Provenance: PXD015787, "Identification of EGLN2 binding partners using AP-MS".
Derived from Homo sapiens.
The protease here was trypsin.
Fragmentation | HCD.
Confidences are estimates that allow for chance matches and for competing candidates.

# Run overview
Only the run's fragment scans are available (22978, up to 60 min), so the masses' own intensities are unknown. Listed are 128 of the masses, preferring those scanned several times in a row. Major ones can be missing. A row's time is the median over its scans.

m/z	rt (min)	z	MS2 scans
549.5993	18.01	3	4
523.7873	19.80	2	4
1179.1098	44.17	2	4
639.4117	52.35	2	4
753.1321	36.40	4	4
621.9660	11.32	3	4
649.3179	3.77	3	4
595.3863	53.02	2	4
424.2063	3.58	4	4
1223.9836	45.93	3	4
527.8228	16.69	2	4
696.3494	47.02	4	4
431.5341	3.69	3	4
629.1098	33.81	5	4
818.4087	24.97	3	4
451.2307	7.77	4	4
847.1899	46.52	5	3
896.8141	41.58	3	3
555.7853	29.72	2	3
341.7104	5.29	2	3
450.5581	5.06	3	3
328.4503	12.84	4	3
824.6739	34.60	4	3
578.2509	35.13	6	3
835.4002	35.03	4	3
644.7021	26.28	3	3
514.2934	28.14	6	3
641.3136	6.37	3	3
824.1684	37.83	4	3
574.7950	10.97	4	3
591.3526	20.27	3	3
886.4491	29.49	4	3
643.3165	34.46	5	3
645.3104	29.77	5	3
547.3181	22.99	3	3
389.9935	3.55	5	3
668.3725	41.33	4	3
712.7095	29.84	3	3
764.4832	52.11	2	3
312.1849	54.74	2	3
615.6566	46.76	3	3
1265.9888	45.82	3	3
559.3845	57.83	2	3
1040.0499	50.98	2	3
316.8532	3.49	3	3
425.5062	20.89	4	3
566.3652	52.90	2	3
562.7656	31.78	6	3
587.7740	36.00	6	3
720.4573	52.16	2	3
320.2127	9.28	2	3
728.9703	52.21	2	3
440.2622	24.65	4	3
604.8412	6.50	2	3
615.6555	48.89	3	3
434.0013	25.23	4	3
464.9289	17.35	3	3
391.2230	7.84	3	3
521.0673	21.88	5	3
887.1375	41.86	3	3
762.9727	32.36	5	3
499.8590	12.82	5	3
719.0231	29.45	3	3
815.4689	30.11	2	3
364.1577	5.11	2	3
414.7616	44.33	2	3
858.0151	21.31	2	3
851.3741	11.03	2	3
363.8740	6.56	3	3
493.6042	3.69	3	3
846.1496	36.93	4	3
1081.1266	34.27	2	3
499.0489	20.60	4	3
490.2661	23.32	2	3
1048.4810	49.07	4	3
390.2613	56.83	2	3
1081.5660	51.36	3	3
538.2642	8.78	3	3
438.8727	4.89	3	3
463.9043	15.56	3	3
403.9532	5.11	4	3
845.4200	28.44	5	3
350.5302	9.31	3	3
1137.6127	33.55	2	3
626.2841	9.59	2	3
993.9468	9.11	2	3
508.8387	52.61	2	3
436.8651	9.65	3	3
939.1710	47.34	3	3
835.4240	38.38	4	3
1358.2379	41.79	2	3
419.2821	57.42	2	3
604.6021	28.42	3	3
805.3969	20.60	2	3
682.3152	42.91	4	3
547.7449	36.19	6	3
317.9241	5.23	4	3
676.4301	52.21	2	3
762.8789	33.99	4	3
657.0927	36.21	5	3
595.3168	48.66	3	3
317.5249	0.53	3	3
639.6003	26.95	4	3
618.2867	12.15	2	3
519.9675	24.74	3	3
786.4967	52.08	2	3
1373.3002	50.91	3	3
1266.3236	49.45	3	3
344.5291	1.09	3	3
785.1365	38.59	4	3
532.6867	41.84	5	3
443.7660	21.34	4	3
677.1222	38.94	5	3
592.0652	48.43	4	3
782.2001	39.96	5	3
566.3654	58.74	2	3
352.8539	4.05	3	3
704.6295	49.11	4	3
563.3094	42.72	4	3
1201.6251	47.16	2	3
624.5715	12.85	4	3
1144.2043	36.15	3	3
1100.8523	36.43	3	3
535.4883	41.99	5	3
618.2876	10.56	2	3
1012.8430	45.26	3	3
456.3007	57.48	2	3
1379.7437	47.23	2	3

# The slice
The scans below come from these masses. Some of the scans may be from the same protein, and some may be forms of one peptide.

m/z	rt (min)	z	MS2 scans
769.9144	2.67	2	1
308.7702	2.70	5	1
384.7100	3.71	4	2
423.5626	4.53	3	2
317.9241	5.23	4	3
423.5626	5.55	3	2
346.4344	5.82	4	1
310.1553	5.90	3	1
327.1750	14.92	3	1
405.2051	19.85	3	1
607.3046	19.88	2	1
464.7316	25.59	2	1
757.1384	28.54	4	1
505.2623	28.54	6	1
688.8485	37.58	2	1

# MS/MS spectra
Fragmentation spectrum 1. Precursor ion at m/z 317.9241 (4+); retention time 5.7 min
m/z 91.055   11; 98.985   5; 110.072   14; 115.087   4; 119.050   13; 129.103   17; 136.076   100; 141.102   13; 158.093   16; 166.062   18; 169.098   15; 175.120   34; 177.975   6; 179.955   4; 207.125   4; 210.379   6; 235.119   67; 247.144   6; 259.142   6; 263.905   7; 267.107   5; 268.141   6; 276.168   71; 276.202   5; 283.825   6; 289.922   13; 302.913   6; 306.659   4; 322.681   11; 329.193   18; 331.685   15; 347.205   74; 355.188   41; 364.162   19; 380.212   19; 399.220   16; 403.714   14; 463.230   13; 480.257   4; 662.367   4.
Assignment: PHEVKPAYATR
Conf.: 0.99
Protein: Prolyl hydroxylase EGLN2 (EGLN2, Q96KS0)
Peak labels:
| m/z | ion |
|---|---|
| 175.120 | y1 |
| 276.168 | y2 |
| 347.205 | y3 |
| 235.119 | b2 |
| 364.162 | b3 |
| 463.230 | b4 |
| 380.212 | b7^2 |
| 158.093 | y1-NH3 |
| 259.142 | y2-NH3 |
| 329.193 | y3-H2O |
| 207.125 | a2 |
| 141.102 | int PA-CO |
| 169.098 | int PA |
| 267.107 | int HE |
| 110.072 | H immonium |
| 136.076 | Y immonium |

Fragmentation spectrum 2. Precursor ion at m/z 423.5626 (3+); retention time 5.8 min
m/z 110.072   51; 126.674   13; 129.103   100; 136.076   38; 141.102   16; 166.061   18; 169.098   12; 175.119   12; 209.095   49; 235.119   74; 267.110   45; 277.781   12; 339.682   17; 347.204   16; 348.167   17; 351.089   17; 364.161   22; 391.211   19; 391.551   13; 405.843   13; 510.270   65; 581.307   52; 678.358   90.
Same neutral mass as scan 1, in a different charge state and at about the same time. The peaks in common include scan 1's b2, b3, y1 and y3.
Assignment: PHEVKPAYATR
Conf.: 0.99
Protein: Prolyl hydroxylase EGLN2 (EGLN2, Q96KS0)
Peak labels:
| m/z | ion |
|---|---|
| 175.119 | y1 |
| 347.204 | y3 |
| 510.270 | y4 |
| 581.307 | y5 |
| 678.358 | y6 |
| 339.682 | y6^2 |
| 391.211 | y10^3 |
| 235.119 | b2 |
| 364.161 | b3 |
| 141.102 | int PA-CO |
| 169.098 | int PA |
| 267.110 | int HE |
| 110.072 | H immonium |
| 136.076 | Y immonium |

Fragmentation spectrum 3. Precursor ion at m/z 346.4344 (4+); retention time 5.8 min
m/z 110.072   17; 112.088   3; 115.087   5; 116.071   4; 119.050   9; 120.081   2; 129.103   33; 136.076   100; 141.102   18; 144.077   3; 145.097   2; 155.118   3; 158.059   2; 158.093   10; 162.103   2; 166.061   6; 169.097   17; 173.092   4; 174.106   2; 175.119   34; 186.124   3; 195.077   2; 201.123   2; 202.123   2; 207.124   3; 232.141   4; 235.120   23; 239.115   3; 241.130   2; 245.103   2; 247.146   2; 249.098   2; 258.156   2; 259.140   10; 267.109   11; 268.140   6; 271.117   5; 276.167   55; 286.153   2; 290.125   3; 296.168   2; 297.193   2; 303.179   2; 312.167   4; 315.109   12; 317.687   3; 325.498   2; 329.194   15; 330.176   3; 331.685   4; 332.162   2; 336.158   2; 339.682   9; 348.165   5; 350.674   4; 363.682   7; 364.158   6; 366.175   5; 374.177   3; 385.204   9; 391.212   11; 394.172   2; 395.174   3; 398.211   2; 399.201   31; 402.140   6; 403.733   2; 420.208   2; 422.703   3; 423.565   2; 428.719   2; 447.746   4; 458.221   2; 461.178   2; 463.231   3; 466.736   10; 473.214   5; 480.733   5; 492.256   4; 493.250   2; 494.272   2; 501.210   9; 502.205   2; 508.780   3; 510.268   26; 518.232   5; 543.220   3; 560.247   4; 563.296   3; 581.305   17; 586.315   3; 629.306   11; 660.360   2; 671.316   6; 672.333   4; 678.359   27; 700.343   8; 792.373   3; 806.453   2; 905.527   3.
Compared with scan 2, this peptide measures about 114.04 Da heavier. Shared peaks include scan 2's y1, y4, y5, y6, y6^2 and y10^3.
Assignment: NPHEVKPAYATR
Conf.: 0.99
Protein: Prolyl hydroxylase EGLN2 (EGLN2, Q96KS0)
Peak labels:
| m/z | ion |
|---|---|
| 175.119 | y1 |
| 276.167 | y2 |
| 174.106 | y3^2 |
| 510.268 | y4 |
| 581.305 | y5 |
| 678.359 | y6 |
| 339.682 | y6^2 |
| 806.453 | y7 |
| 403.733 | y7^2 |
| 905.527 | y8 |
| 586.315 | y10^2 |
| 391.212 | y10^3 |
| 423.565 | y11^3 |
| 158.093 | y1-NH3 |
| 258.156 | y2-H2O |
| 259.140 | y2-NH3 |
| 329.194 | y3-H2O |
| 330.176 | y3-NH3 |
| 492.256 | y4-H2O |
| 563.296 | y5-H2O |
| 508.780 | y9-H2O^2 |
| 195.077 | b2-NH3 |
| 461.178 | b4-NH3 |
| 560.247 | b5-NH3 |
| 428.719 | b8-NH3^2 |
| 141.102 | int PA-CO |
| 145.097 | int AT-CO |
| 169.097 | int PA |
| 173.092 | int AT |
| 207.124 | int PH-CO |
| 235.120 | int PH |
| 239.115 | int HE-CO |
| 249.098 | int HE-H2O |
| 267.109 | int HE |
| 297.193 | int KPA |
| 332.162 | int PAY |
| 336.158 | int YAT |
| 348.165 | int HEV-H2O |
| 366.175 | int HEV |
| 463.231 | int PHEV |
| 494.272 | int HEVK |
| 110.072 | H immonium |
| 112.088 | R-NH3 immonium |
| 136.076 | Y immonium |

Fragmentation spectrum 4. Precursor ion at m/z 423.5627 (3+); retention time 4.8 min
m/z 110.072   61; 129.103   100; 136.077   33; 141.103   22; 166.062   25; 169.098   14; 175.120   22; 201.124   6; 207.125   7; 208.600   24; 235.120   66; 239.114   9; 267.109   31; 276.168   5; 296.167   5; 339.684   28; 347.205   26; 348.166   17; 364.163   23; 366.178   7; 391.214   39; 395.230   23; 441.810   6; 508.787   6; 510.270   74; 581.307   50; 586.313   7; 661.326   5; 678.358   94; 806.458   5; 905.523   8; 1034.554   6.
Same precursor as scan 2. The peaks in common include scan 2's b3, y1, y3, y4, y5, y6, y6^2 and y10^3.
Assignment: PHEVKPAYATR
Conf.: 0.99
Protein: Prolyl hydroxylase EGLN2 (EGLN2, Q96KS0)
Peak labels:
| m/z | ion |
|---|---|
| 175.120 | y1 |
| 276.168 | y2 |
| 347.205 | y3 |
| 510.270 | y4 |
| 581.307 | y5 |
| 678.358 | y6 |
| 339.684 | y6^2 |
| 806.458 | y7 |
| 905.523 | y8 |
| 586.313 | y10^2 |
| 391.214 | y10^3 |
| 235.120 | b2 |
| 364.163 | b3 |
| 296.167 | b5^2 |
| 508.787 | y9-H2O^2 |
| 207.125 | a2 |
| 141.103 | int PA-CO |
| 169.098 | int PA |
| 239.114 | int HE-CO |
| 267.109 | int HE |
| 348.166 | int HEV-H2O |
| 366.178 | int HEV |
| 110.072 | H immonium |
| 136.077 | Y immonium |

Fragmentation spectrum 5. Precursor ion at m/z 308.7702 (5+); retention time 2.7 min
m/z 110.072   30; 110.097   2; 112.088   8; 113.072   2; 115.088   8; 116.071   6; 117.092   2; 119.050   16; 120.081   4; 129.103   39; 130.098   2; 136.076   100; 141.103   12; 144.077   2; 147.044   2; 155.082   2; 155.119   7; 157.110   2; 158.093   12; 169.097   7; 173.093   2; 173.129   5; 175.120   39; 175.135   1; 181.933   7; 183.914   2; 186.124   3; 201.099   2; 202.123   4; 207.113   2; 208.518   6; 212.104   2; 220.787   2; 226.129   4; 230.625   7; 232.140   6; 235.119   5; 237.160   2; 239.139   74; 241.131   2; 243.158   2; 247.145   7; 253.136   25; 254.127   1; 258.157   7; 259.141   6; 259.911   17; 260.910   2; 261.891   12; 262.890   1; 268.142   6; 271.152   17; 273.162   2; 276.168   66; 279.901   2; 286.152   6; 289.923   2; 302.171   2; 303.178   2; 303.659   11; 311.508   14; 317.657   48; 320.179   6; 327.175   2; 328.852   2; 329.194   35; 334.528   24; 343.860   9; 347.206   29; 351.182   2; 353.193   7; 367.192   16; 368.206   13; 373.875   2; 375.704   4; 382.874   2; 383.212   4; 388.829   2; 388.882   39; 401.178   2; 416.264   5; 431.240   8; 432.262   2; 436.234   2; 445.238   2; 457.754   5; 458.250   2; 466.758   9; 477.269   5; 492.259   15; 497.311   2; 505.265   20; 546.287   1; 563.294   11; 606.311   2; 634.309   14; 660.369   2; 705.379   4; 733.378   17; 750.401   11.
Assignment: RNPHEVKPAYATR selected as M+1
Conf.: 0.99
Protein: Prolyl hydroxylase EGLN2 (EGLN2, Q96KS0)
Peak labels:
| m/z | ion |
|---|---|
| 175.120 | y1 |
| 276.168 | y2 |
| 347.206 | y3 |
| 271.152 | b2 |
| 368.206 | b3 |
| 505.265 | b4 |
| 253.136 | b4^2 |
| 634.309 | b5 |
| 317.657 | b5^2 |
| 733.378 | b6 |
| 367.192 | b6^2 |
| 431.240 | b7^2 |
| 320.179 | b8^3 |
| 343.860 | b9^3 |
| 157.110 | y1-H2O |
| 158.093 | y1-NH3 |
| 258.157 | y2-H2O |
| 259.141 | y2-NH3 |
| 329.194 | y3-H2O |
| 492.259 | y4-H2O |
| 563.294 | y5-H2O |
| 254.127 | b2-NH3 |
| 351.182 | b3-NH3 |
| 243.158 | a2 |
| 477.269 | a4 |
| 606.311 | a5 |
| 705.379 | a6 |
| 141.103 | int PA-CO |
| 155.082 | int AT-H2O |
| 169.097 | int PA |
| 173.093 | int AT |
| 212.104 | int NP |
| 235.119 | int PH |
| 110.072 | H immonium |
| 112.088 | R-NH3 immonium |
| 136.076 | Y immonium |

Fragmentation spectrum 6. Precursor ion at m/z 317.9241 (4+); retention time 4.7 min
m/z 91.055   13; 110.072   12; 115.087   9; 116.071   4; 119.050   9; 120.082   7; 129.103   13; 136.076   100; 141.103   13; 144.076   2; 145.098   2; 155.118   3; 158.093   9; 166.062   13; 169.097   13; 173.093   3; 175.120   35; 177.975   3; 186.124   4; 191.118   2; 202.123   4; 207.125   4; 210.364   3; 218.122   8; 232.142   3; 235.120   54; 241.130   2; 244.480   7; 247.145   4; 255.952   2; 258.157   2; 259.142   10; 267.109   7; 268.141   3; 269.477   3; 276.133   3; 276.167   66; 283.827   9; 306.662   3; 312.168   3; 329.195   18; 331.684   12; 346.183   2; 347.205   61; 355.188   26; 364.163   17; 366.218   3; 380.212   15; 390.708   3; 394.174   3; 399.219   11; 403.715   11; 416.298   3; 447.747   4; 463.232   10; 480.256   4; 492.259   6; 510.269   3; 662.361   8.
Same precursor as scan 1. The peaks in common include that scan's b2, b3, b4, b7^2, y1, y2 and y3.
Assignment: PHEVKPAYATR
Conf.: 0.99
Protein: Prolyl hydroxylase EGLN2 (EGLN2, Q96KS0)
Peak labels:
| m/z | ion |
|---|---|
| 175.120 | y1 |
| 276.167 | y2 |
| 347.205 | y3 |
| 510.269 | y4 |
| 235.120 | b2 |
| 364.163 | b3 |
| 463.232 | b4 |
| 380.212 | b7^2 |
| 158.093 | y1-NH3 |
| 258.157 | y2-H2O |
| 259.142 | y2-NH3 |
| 329.195 | y3-H2O |
| 492.259 | y4-H2O |
| 207.125 | a2 |
| 141.103 | int PA-CO |
| 145.098 | int AT-CO |
| 169.097 | int PA |
| 173.093 | int AT |
| 267.109 | int HE |
| 110.072 | H immonium |
| 136.076 | Y immonium |

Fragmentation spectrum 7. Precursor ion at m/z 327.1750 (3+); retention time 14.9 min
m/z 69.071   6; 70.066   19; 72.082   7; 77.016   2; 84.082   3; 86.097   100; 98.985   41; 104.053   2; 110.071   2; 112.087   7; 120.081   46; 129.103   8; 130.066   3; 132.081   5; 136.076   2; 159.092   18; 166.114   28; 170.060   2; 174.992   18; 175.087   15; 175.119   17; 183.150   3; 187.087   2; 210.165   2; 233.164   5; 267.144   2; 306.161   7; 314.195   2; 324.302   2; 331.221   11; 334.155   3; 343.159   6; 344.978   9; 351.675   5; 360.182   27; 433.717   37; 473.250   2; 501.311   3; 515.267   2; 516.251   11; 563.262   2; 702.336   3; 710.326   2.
Assignment: IFWSDRR
Conf.: 0.98
Protein: Prolyl hydroxylase EGLN2 (EGLN2, Q96KS0)
Peak labels:
| m/z | ion |
|---|---|
| 175.119 | y1 |
| 331.221 | y2 |
| 166.114 | y2^2 |
| 267.144 | y4^2 |
| 360.182 | y5^2 |
| 433.717 | y6^2 |
| 314.195 | y2-NH3 |
| 515.267 | y4-H2O |
| 702.336 | y5-NH3 |
| 233.164 | a2 |
| 306.161 | int FW-CO |
| 334.155 | int FW |
| 86.097 | L/I immonium |
| 112.087 | R-NH3 immonium |
| 120.081 | F immonium |
| 159.092 | W immonium |

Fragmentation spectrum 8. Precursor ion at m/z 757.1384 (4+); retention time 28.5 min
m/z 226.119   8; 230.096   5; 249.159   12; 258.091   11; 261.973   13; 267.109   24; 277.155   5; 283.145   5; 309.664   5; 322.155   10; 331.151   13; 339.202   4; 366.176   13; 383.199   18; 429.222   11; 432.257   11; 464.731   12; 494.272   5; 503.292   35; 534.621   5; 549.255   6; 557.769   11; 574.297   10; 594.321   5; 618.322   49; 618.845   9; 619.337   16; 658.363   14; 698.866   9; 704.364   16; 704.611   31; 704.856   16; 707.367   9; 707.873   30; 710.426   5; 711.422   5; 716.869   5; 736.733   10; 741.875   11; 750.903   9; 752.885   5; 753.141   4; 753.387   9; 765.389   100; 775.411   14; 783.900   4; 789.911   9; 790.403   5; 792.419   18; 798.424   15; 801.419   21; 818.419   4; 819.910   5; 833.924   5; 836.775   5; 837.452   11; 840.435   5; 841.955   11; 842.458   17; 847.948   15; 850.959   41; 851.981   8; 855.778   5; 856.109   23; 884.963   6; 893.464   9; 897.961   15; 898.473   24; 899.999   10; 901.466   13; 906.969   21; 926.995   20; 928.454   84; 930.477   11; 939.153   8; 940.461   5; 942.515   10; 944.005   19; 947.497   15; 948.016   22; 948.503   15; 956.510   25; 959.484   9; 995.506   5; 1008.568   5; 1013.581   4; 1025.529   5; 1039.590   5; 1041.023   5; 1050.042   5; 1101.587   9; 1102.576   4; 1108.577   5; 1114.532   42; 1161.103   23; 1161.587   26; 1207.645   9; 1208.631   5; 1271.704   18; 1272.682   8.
Assignment: NPHEVKPAYATRYAITVWYFDAKER
Conf.: 0.90
Protein: Prolyl hydroxylase EGLN2 (EGLN2, Q96KS0)
Peak labels:
| m/z | ion |
|---|---|
| 432.257 | y3 |
| 503.292 | y4 |
| 618.322 | y5 |
| 309.664 | y5^2 |
| 765.389 | y6 |
| 383.199 | y6^2 |
| 928.454 | y7 |
| 464.731 | y7^2 |
| 1114.532 | y8 |
| 557.769 | y8^2 |
| 995.506 | y16^2 |
| 704.364 | y23^4 |
| 906.969 | b16^2 |
| 956.510 | b17^2 |
| 549.255 | y8-NH3^2 |
| 331.151 | b3-H2O |
| 897.961 | b16-H2O^2 |
| 947.497 | b17-H2O^2 |
| 752.885 | precursor-NH3^4 |
| 366.176 | int HEV |
| 494.272 | int HEVK |
| 704.611 | y23^4 iso1 |
| 704.856 | y23^4 iso2 |
| 753.141 | precursor-NH3^4 iso1 |
| 753.387 | precursor-NH3^4 iso2 |

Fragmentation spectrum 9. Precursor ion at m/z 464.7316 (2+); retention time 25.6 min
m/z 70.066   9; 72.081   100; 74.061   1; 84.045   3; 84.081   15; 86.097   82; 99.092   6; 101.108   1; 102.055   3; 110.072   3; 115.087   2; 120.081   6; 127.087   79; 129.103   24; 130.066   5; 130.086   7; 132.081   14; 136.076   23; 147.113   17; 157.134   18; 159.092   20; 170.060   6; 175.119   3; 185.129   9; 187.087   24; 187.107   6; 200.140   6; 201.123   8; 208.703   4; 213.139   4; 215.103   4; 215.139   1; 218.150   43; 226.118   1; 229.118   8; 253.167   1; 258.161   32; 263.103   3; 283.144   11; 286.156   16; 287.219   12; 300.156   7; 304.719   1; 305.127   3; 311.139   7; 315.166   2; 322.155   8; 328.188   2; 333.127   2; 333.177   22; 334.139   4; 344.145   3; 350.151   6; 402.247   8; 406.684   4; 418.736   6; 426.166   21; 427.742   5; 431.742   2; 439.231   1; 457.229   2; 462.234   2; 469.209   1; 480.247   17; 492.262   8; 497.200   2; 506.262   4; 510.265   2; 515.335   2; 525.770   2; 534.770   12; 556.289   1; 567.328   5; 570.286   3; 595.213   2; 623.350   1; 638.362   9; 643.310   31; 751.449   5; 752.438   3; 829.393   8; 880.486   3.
Assignment: VWYFDAK
Conf.: 0.99
Protein: Prolyl hydroxylase EGLN2 (EGLN2, Q96KS0)
Peak labels:
| m/z | ion |
|---|---|
| 147.113 | y1 |
| 218.150 | y2 |
| 333.177 | y3 |
| 480.247 | y4 |
| 643.310 | y5 |
| 322.155 | y5^2 |
| 829.393 | y6 |
| 286.156 | b2 |
| 129.103 | y1-H2O |
| 130.086 | y1-NH3 |
| 200.140 | y2-H2O |
| 201.123 | y2-NH3 |
| 315.166 | y3-H2O |
| 462.234 | y4-H2O |
| 406.684 | y6-NH3^2 |
| 258.161 | a2 |
| 263.103 | int FD |
| 283.144 | int YF-CO |
| 311.139 | int YF |
| 334.139 | int FDA |
| 350.151 | int WY |
| 426.166 | int YFD |
| 72.081 | V immonium |
| 84.081 | K-NH3 immonium |
| 101.108 | K immonium |
| 120.081 | F immonium |
| 136.076 | Y immonium |
| 159.092 | W immonium |

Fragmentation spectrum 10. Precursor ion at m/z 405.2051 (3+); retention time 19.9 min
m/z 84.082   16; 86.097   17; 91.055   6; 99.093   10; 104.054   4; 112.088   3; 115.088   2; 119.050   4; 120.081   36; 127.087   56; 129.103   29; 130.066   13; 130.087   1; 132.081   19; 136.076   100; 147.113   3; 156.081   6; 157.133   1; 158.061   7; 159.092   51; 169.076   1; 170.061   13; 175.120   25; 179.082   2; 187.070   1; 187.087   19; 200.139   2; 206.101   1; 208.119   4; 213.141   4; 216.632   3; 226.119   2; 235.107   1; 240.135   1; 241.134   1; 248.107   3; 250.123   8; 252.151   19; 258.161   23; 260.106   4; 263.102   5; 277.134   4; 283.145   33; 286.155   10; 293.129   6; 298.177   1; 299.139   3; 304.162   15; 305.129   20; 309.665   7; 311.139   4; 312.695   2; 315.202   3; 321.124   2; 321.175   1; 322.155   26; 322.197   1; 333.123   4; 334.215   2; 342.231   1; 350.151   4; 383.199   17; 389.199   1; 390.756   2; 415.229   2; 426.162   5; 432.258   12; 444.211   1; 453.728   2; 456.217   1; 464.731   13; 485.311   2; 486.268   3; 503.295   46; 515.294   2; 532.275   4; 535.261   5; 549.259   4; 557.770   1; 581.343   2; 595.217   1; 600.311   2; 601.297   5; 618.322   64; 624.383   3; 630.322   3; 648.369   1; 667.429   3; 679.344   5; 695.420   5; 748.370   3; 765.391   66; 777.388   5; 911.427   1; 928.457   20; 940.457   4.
Compared with scan 9, the neutral mass is about 285.14 Da heavier. Shared peaks include that scan's b2. Moved by the same mass: that scan's y1 to 432.258 (y3 here), y2 to 503.295 (y4 here), y3 to 618.322 (y5 here), y4 to 765.391 (y6 here), y5 to 928.457 (y7 here).
Assignment: VWYFDAKER
Conf.: 0.99
Protein: Prolyl hydroxylase EGLN2 (EGLN2, Q96KS0)
Peak labels:
| m/z | ion |
|---|---|
| 175.120 | y1 |
| 304.162 | y2 |
| 432.258 | y3 |
| 216.632 | y3^2 |
| 503.295 | y4 |
| 252.151 | y4^2 |
| 618.322 | y5 |
| 309.665 | y5^2 |
| 765.391 | y6 |
| 383.199 | y6^2 |
| 928.457 | y7 |
| 464.731 | y7^2 |
| 557.770 | y8^2 |
| 286.155 | b2 |
| 415.229 | y3-NH3 |
| 208.119 | y3-NH3^2 |
| 486.268 | y4-NH3 |
| 600.311 | y5-H2O |
| 601.297 | y5-NH3 |
| 748.370 | y6-NH3 |
| 911.427 | y7-NH3 |
| 456.217 | y7-NH3^2 |
| 549.259 | y8-NH3^2 |
| 258.161 | a2 |
| 187.070 | int DA |
| 200.139 | int AK |
| 235.107 | int FD-CO |
| 263.102 | int FD |
| 283.145 | int YF-CO |
| 311.139 | int YF |
| 322.155 | int WY-CO |
| 350.151 | int WY |
| 444.211 | int DAKE |
| 84.082 | K-NH3 immonium |
| 112.088 | R-NH3 immonium |
| 120.081 | F immonium |
| 136.076 | Y immonium |
| 159.092 | W immonium |

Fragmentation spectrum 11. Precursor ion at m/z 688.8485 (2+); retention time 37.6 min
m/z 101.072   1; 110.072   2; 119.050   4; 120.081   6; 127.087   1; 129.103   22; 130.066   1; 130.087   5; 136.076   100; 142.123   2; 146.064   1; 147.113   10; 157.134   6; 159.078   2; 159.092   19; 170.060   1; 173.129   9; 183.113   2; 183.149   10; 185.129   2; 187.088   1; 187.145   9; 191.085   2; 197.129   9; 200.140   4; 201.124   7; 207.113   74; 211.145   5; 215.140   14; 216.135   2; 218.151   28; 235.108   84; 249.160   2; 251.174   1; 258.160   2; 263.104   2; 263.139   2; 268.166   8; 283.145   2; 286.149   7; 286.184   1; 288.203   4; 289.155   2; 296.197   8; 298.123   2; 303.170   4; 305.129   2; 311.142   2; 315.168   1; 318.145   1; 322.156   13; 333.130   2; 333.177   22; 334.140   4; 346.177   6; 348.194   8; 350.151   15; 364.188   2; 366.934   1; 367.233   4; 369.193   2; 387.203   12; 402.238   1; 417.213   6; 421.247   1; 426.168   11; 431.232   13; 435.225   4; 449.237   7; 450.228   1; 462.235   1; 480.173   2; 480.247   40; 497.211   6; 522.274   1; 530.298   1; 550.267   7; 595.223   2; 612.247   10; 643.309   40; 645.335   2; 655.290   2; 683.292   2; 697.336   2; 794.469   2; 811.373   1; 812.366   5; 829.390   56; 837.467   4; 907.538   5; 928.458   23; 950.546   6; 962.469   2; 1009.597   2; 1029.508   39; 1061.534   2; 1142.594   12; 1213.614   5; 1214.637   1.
Compared with scan 9, the neutral mass is about 448.23 Da heavier. Shared peaks include that scan's y1, y2, y3, y4, y5, y5^2 and y6.
Assignment: YAITVWYFDAK
Conf.: 0.99
Protein: Prolyl hydroxylase EGLN2 (EGLN2, Q96KS0)
Peak labels:
| m/z | ion |
|---|---|
| 147.113 | y1 |
| 218.151 | y2 |
| 333.177 | y3 |
| 480.247 | y4 |
| 643.309 | y5 |
| 322.156 | y5^2 |
| 829.390 | y6 |
| 928.458 | y7 |
| 1029.508 | y8 |
| 1142.594 | y9 |
| 235.108 | b2 |
| 348.194 | b3 |
| 449.237 | b4 |
| 129.103 | y1-H2O |
| 130.087 | y1-NH3 |
| 200.140 | y2-H2O |
| 201.124 | y2-NH3 |
| 315.168 | y3-H2O |
| 462.235 | y4-H2O |
| 811.373 | y6-H2O |
| 812.366 | y6-NH3 |
| 431.232 | b4-H2O |
| 530.298 | b5-H2O |
| 207.113 | a2 |
| 421.247 | a4 |
| 157.134 | int AI-CO |
| 185.129 | int AI |
| 187.145 | int IT-CO |
| 197.129 | int IT-H2O |
| 215.140 | int IT |
| 263.104 | int FD |
| 283.145 | int YF-CO |
| 311.142 | int YF |
| 334.140 | int FDA |
| 350.151 | int WY |
| 369.193 | int TVW-H2O |
| 387.203 | int TVW |
| 426.168 | int YFD |
| 550.267 | int TVWY |
| 612.247 | int WYFD |
| 120.081 | F immonium |
| 136.076 | Y immonium |
| 159.092 | W immonium |

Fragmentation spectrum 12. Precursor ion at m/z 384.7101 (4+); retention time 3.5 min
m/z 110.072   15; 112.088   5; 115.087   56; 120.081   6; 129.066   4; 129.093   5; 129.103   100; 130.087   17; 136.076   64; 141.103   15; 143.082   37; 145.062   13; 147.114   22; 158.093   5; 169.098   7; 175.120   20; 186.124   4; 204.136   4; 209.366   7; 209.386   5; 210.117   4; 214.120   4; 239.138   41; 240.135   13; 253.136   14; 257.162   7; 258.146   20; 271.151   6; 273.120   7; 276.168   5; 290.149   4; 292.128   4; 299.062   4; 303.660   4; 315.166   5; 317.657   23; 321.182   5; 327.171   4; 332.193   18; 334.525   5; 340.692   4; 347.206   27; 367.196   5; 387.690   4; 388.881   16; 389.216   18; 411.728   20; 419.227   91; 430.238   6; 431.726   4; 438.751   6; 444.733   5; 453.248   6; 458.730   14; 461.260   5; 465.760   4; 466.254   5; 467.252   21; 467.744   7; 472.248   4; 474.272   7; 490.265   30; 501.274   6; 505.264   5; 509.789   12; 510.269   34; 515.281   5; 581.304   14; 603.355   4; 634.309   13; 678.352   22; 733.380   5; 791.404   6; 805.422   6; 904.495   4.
Assignment: AAAKDK[Carbamidomethyl]YQLASGQK
Conf.: 0.25
Alternative assignments: AAAK[Carbamidomethyl]DKYQLASGQK (confidence 0.25); AAAKD[Carbamidomethyl]KYQLASGQK (confidence 0.15); [Carbamidomethyl]-AAAKDKYQLASGQK (confidence 0.05)
The doubt is over which residue is modified.
Protein: Prolyl hydroxylase EGLN2 (EGLN2, Q96KS0), if the peptide is right
Peak labels for the first candidate:
| m/z | ion |
|---|---|
| 147.114 | y1 |
| 332.193 | y3 |
| 419.227 | y4 |
| 210.117 | y4^2 |
| 490.265 | y5 |
| 603.355 | y6 |
| 143.082 | b2 |
| 214.120 | b3 |
| 805.422 | b7 |
| 467.252 | b8^2 |
| 129.103 | y1-H2O |
| 130.087 | y1-NH3 |
| 257.162 | y2-H2O |
| 258.146 | y2-NH3 |
| 315.166 | y3-NH3 |
| 472.248 | y5-H2O |
| 458.730 | b8-NH3^2 |
| 515.281 | b9-NH3^2 |
| 115.087 | a2 |
| 186.124 | a3 |
| 145.062 | int SG |
| 273.120 | int SGQ |
| 292.128 | int YQ |
| 136.076 | Y immonium |

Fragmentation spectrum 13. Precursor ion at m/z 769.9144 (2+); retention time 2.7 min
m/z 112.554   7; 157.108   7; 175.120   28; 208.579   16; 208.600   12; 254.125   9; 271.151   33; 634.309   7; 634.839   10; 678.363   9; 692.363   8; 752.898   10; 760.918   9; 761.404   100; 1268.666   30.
Relative to scan 4, the neutral mass is about 270.15 Da heavier. Recurring here: that scan's y1 and y6. Moved by the same mass: scan 4's b3 to 634.309 (b5 here).
Assignment: RNPHEVKPAYATR
Conf.: 0.90
Protein: Prolyl hydroxylase EGLN2 (EGLN2, Q96KS0)
Peak labels:
| m/z | ion |
|---|---|
| 175.120 | y1 |
| 678.363 | y6 |
| 1268.666 | y11 |
| 634.839 | y11^2 |
| 271.151 | b2 |
| 634.309 | b5 |
| 157.108 | y1-H2O |
| 254.125 | b2-NH3 |
| 760.918 | precursor-H2O^2 |
| 761.404 | precursor-NH3^2 |

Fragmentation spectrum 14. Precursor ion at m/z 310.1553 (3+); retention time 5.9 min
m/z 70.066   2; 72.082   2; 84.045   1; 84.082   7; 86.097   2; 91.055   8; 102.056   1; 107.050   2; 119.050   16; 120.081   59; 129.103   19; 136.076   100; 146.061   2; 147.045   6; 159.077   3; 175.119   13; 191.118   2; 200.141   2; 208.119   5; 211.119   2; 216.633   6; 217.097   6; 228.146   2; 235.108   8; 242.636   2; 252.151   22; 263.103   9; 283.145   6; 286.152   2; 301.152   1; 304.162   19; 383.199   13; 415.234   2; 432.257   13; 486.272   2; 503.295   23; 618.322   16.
Relative to scan 10, this peptide measures about 285.15 Da lighter. The peaks in common include scan 10's y1, y2, y3, y3^2, y4, y4^2, y5 and y6^2.
Assignment: YFDAKER
Conf.: 0.99
Protein: Prolyl hydroxylase EGLN2 (EGLN2, Q96KS0)
Peak labels:
| m/z | ion |
|---|---|
| 175.119 | y1 |
| 304.162 | y2 |
| 432.257 | y3 |
| 216.633 | y3^2 |
| 503.295 | y4 |
| 252.151 | y4^2 |
| 618.322 | y5 |
| 383.199 | y6^2 |
| 286.152 | y2-H2O |
| 415.234 | y3-NH3 |
| 208.119 | y3-NH3^2 |
| 486.272 | y4-NH3 |
| 301.152 | y5-NH3^2 |
| 283.145 | a2 |
| 200.141 | int AK |
| 235.108 | int FD-CO |
| 263.103 | int FD |
| 84.045 | E-H2O immonium |
| 84.082 | K-NH3 immonium |
| 102.056 | E immonium |
| 120.081 | F immonium |
| 136.076 | Y immonium |

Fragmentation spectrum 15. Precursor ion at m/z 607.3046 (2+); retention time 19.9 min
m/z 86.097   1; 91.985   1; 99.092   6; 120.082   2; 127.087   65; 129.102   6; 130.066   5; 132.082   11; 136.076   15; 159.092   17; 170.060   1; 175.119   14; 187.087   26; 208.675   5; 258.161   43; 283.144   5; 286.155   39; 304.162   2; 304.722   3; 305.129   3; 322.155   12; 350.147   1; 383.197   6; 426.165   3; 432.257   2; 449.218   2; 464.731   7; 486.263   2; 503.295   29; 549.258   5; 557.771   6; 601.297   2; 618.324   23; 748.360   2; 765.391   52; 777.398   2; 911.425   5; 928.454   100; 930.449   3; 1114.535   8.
Same neutral mass as scan 10, in a different charge state and at about the same time. Recurring here: that scan's y3, y4, y5, y6, y6^2, y7, y7^2 and y8^2.
Assignment: VWYFDAKER
Conf.: 0.99
Protein: Prolyl hydroxylase EGLN2 (EGLN2, Q96KS0)
Peak labels:
| m/z | ion |
|---|---|
| 175.119 | y1 |
| 304.162 | y2 |
| 432.257 | y3 |
| 503.295 | y4 |
| 618.324 | y5 |
| 765.391 | y6 |
| 383.197 | y6^2 |
| 928.454 | y7 |
| 464.731 | y7^2 |
| 1114.535 | y8 |
| 557.771 | y8^2 |
| 286.155 | b2 |
| 449.218 | b3 |
| 486.263 | y4-NH3 |
| 601.297 | y5-NH3 |
| 748.360 | y6-NH3 |
| 911.425 | y7-NH3 |
| 549.258 | y8-NH3^2 |
| 258.161 | a2 |
| 426.165 | int YFD |
| 120.082 | F immonium |
| 136.076 | Y immonium |
| 159.092 | W immonium |

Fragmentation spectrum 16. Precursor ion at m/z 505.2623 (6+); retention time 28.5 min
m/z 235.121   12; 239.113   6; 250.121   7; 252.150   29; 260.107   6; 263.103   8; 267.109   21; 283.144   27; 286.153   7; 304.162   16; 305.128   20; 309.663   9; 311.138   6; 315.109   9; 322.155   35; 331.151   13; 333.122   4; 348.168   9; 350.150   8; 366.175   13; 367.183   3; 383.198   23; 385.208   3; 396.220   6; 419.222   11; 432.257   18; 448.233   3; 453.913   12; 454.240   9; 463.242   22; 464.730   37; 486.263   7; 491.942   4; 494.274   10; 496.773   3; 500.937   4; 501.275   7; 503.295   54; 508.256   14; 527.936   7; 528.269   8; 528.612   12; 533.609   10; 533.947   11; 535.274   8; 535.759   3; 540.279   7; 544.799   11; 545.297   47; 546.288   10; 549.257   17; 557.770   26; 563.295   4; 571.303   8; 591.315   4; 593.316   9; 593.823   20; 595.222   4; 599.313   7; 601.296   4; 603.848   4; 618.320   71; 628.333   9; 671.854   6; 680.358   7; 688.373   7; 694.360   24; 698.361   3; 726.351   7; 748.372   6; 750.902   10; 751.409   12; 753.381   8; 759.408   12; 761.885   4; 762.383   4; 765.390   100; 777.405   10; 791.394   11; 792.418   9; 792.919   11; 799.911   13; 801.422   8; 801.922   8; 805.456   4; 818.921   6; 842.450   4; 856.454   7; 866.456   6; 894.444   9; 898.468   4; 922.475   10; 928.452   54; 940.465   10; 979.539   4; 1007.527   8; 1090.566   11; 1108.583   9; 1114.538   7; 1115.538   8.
Assignment: NPHEVKPAYATRYAITVWYFDAKER selected as M+1
Conf.: 0.90
Protein: Prolyl hydroxylase EGLN2 (EGLN2, Q96KS0)
Peak labels:
| m/z | ion |
|---|---|
| 304.162 | y2 |
| 432.257 | y3 |
| 503.295 | y4 |
| 252.150 | y4^2 |
| 618.320 | y5 |
| 309.663 | y5^2 |
| 765.390 | y6 |
| 383.198 | y6^2 |
| 928.452 | y7 |
| 464.730 | y7^2 |
| 1114.538 | y8 |
| 557.770 | y8^2 |
| 799.911 | b14^2 |
| 533.609 | b14^3 |
| 856.454 | b15^2 |
| 571.303 | b15^3 |
| 286.153 | y2-H2O |
| 486.263 | y4-NH3 |
| 601.296 | y5-NH3 |
| 748.372 | y6-NH3 |
| 549.257 | y8-NH3^2 |
| 331.151 | b3-H2O |
| 791.394 | b14-NH3^2 |
| 898.468 | b16-NH3^2 |
| 235.121 | int PH |
| 239.113 | int HE-CO |
| 263.103 | int FD |
| 267.109 | int HE |
| 283.144 | int YF-CO |
| 311.138 | int YF |
| 322.155 | int WY-CO |
| 348.168 | int HEV-H2O |
| 350.150 | int WY |
| 366.175 | int HEV |
| 494.274 | int HEVK |
| 533.947 | b14^3 iso1 |
| 1115.538 | y8 iso1 |

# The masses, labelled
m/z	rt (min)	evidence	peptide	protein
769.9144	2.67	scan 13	RNPHEVKPAYATR	EGLN2
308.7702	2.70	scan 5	RNPHEVKPAYATR selected as M+1	EGLN2
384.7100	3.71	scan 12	AAAKDK[Carbamidomethyl]YQLASGQK (only a guess)	EGLN2, if the peptide is right
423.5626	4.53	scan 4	PHEVKPAYATR	EGLN2
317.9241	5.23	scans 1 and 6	PHEVKPAYATR	EGLN2
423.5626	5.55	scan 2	PHEVKPAYATR	EGLN2
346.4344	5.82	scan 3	NPHEVKPAYATR	EGLN2
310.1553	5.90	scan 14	YFDAKER	EGLN2
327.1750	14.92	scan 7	IFWSDRR	EGLN2
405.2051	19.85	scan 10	VWYFDAKER	EGLN2
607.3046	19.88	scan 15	VWYFDAKER	EGLN2
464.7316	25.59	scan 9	VWYFDAK	EGLN2
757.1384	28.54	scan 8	NPHEVKPAYATRYAITVWYFDAKER	EGLN2
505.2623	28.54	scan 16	NPHEVKPAYATRYAITVWYFDAKER selected as M+1	EGLN2
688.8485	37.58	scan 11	YAITVWYFDAK	EGLN2

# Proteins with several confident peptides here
- Scans 1, 2, 3, 4, 5, 6, 7, 8, 9, 10, 11, 13, 14, 15 and 16: 9 peptides of Prolyl hydroxylase EGLN2 (EGLN2, Q96KS0). These scans cover residues 349-380 of its 407 residues. Scan 12 may belong here too.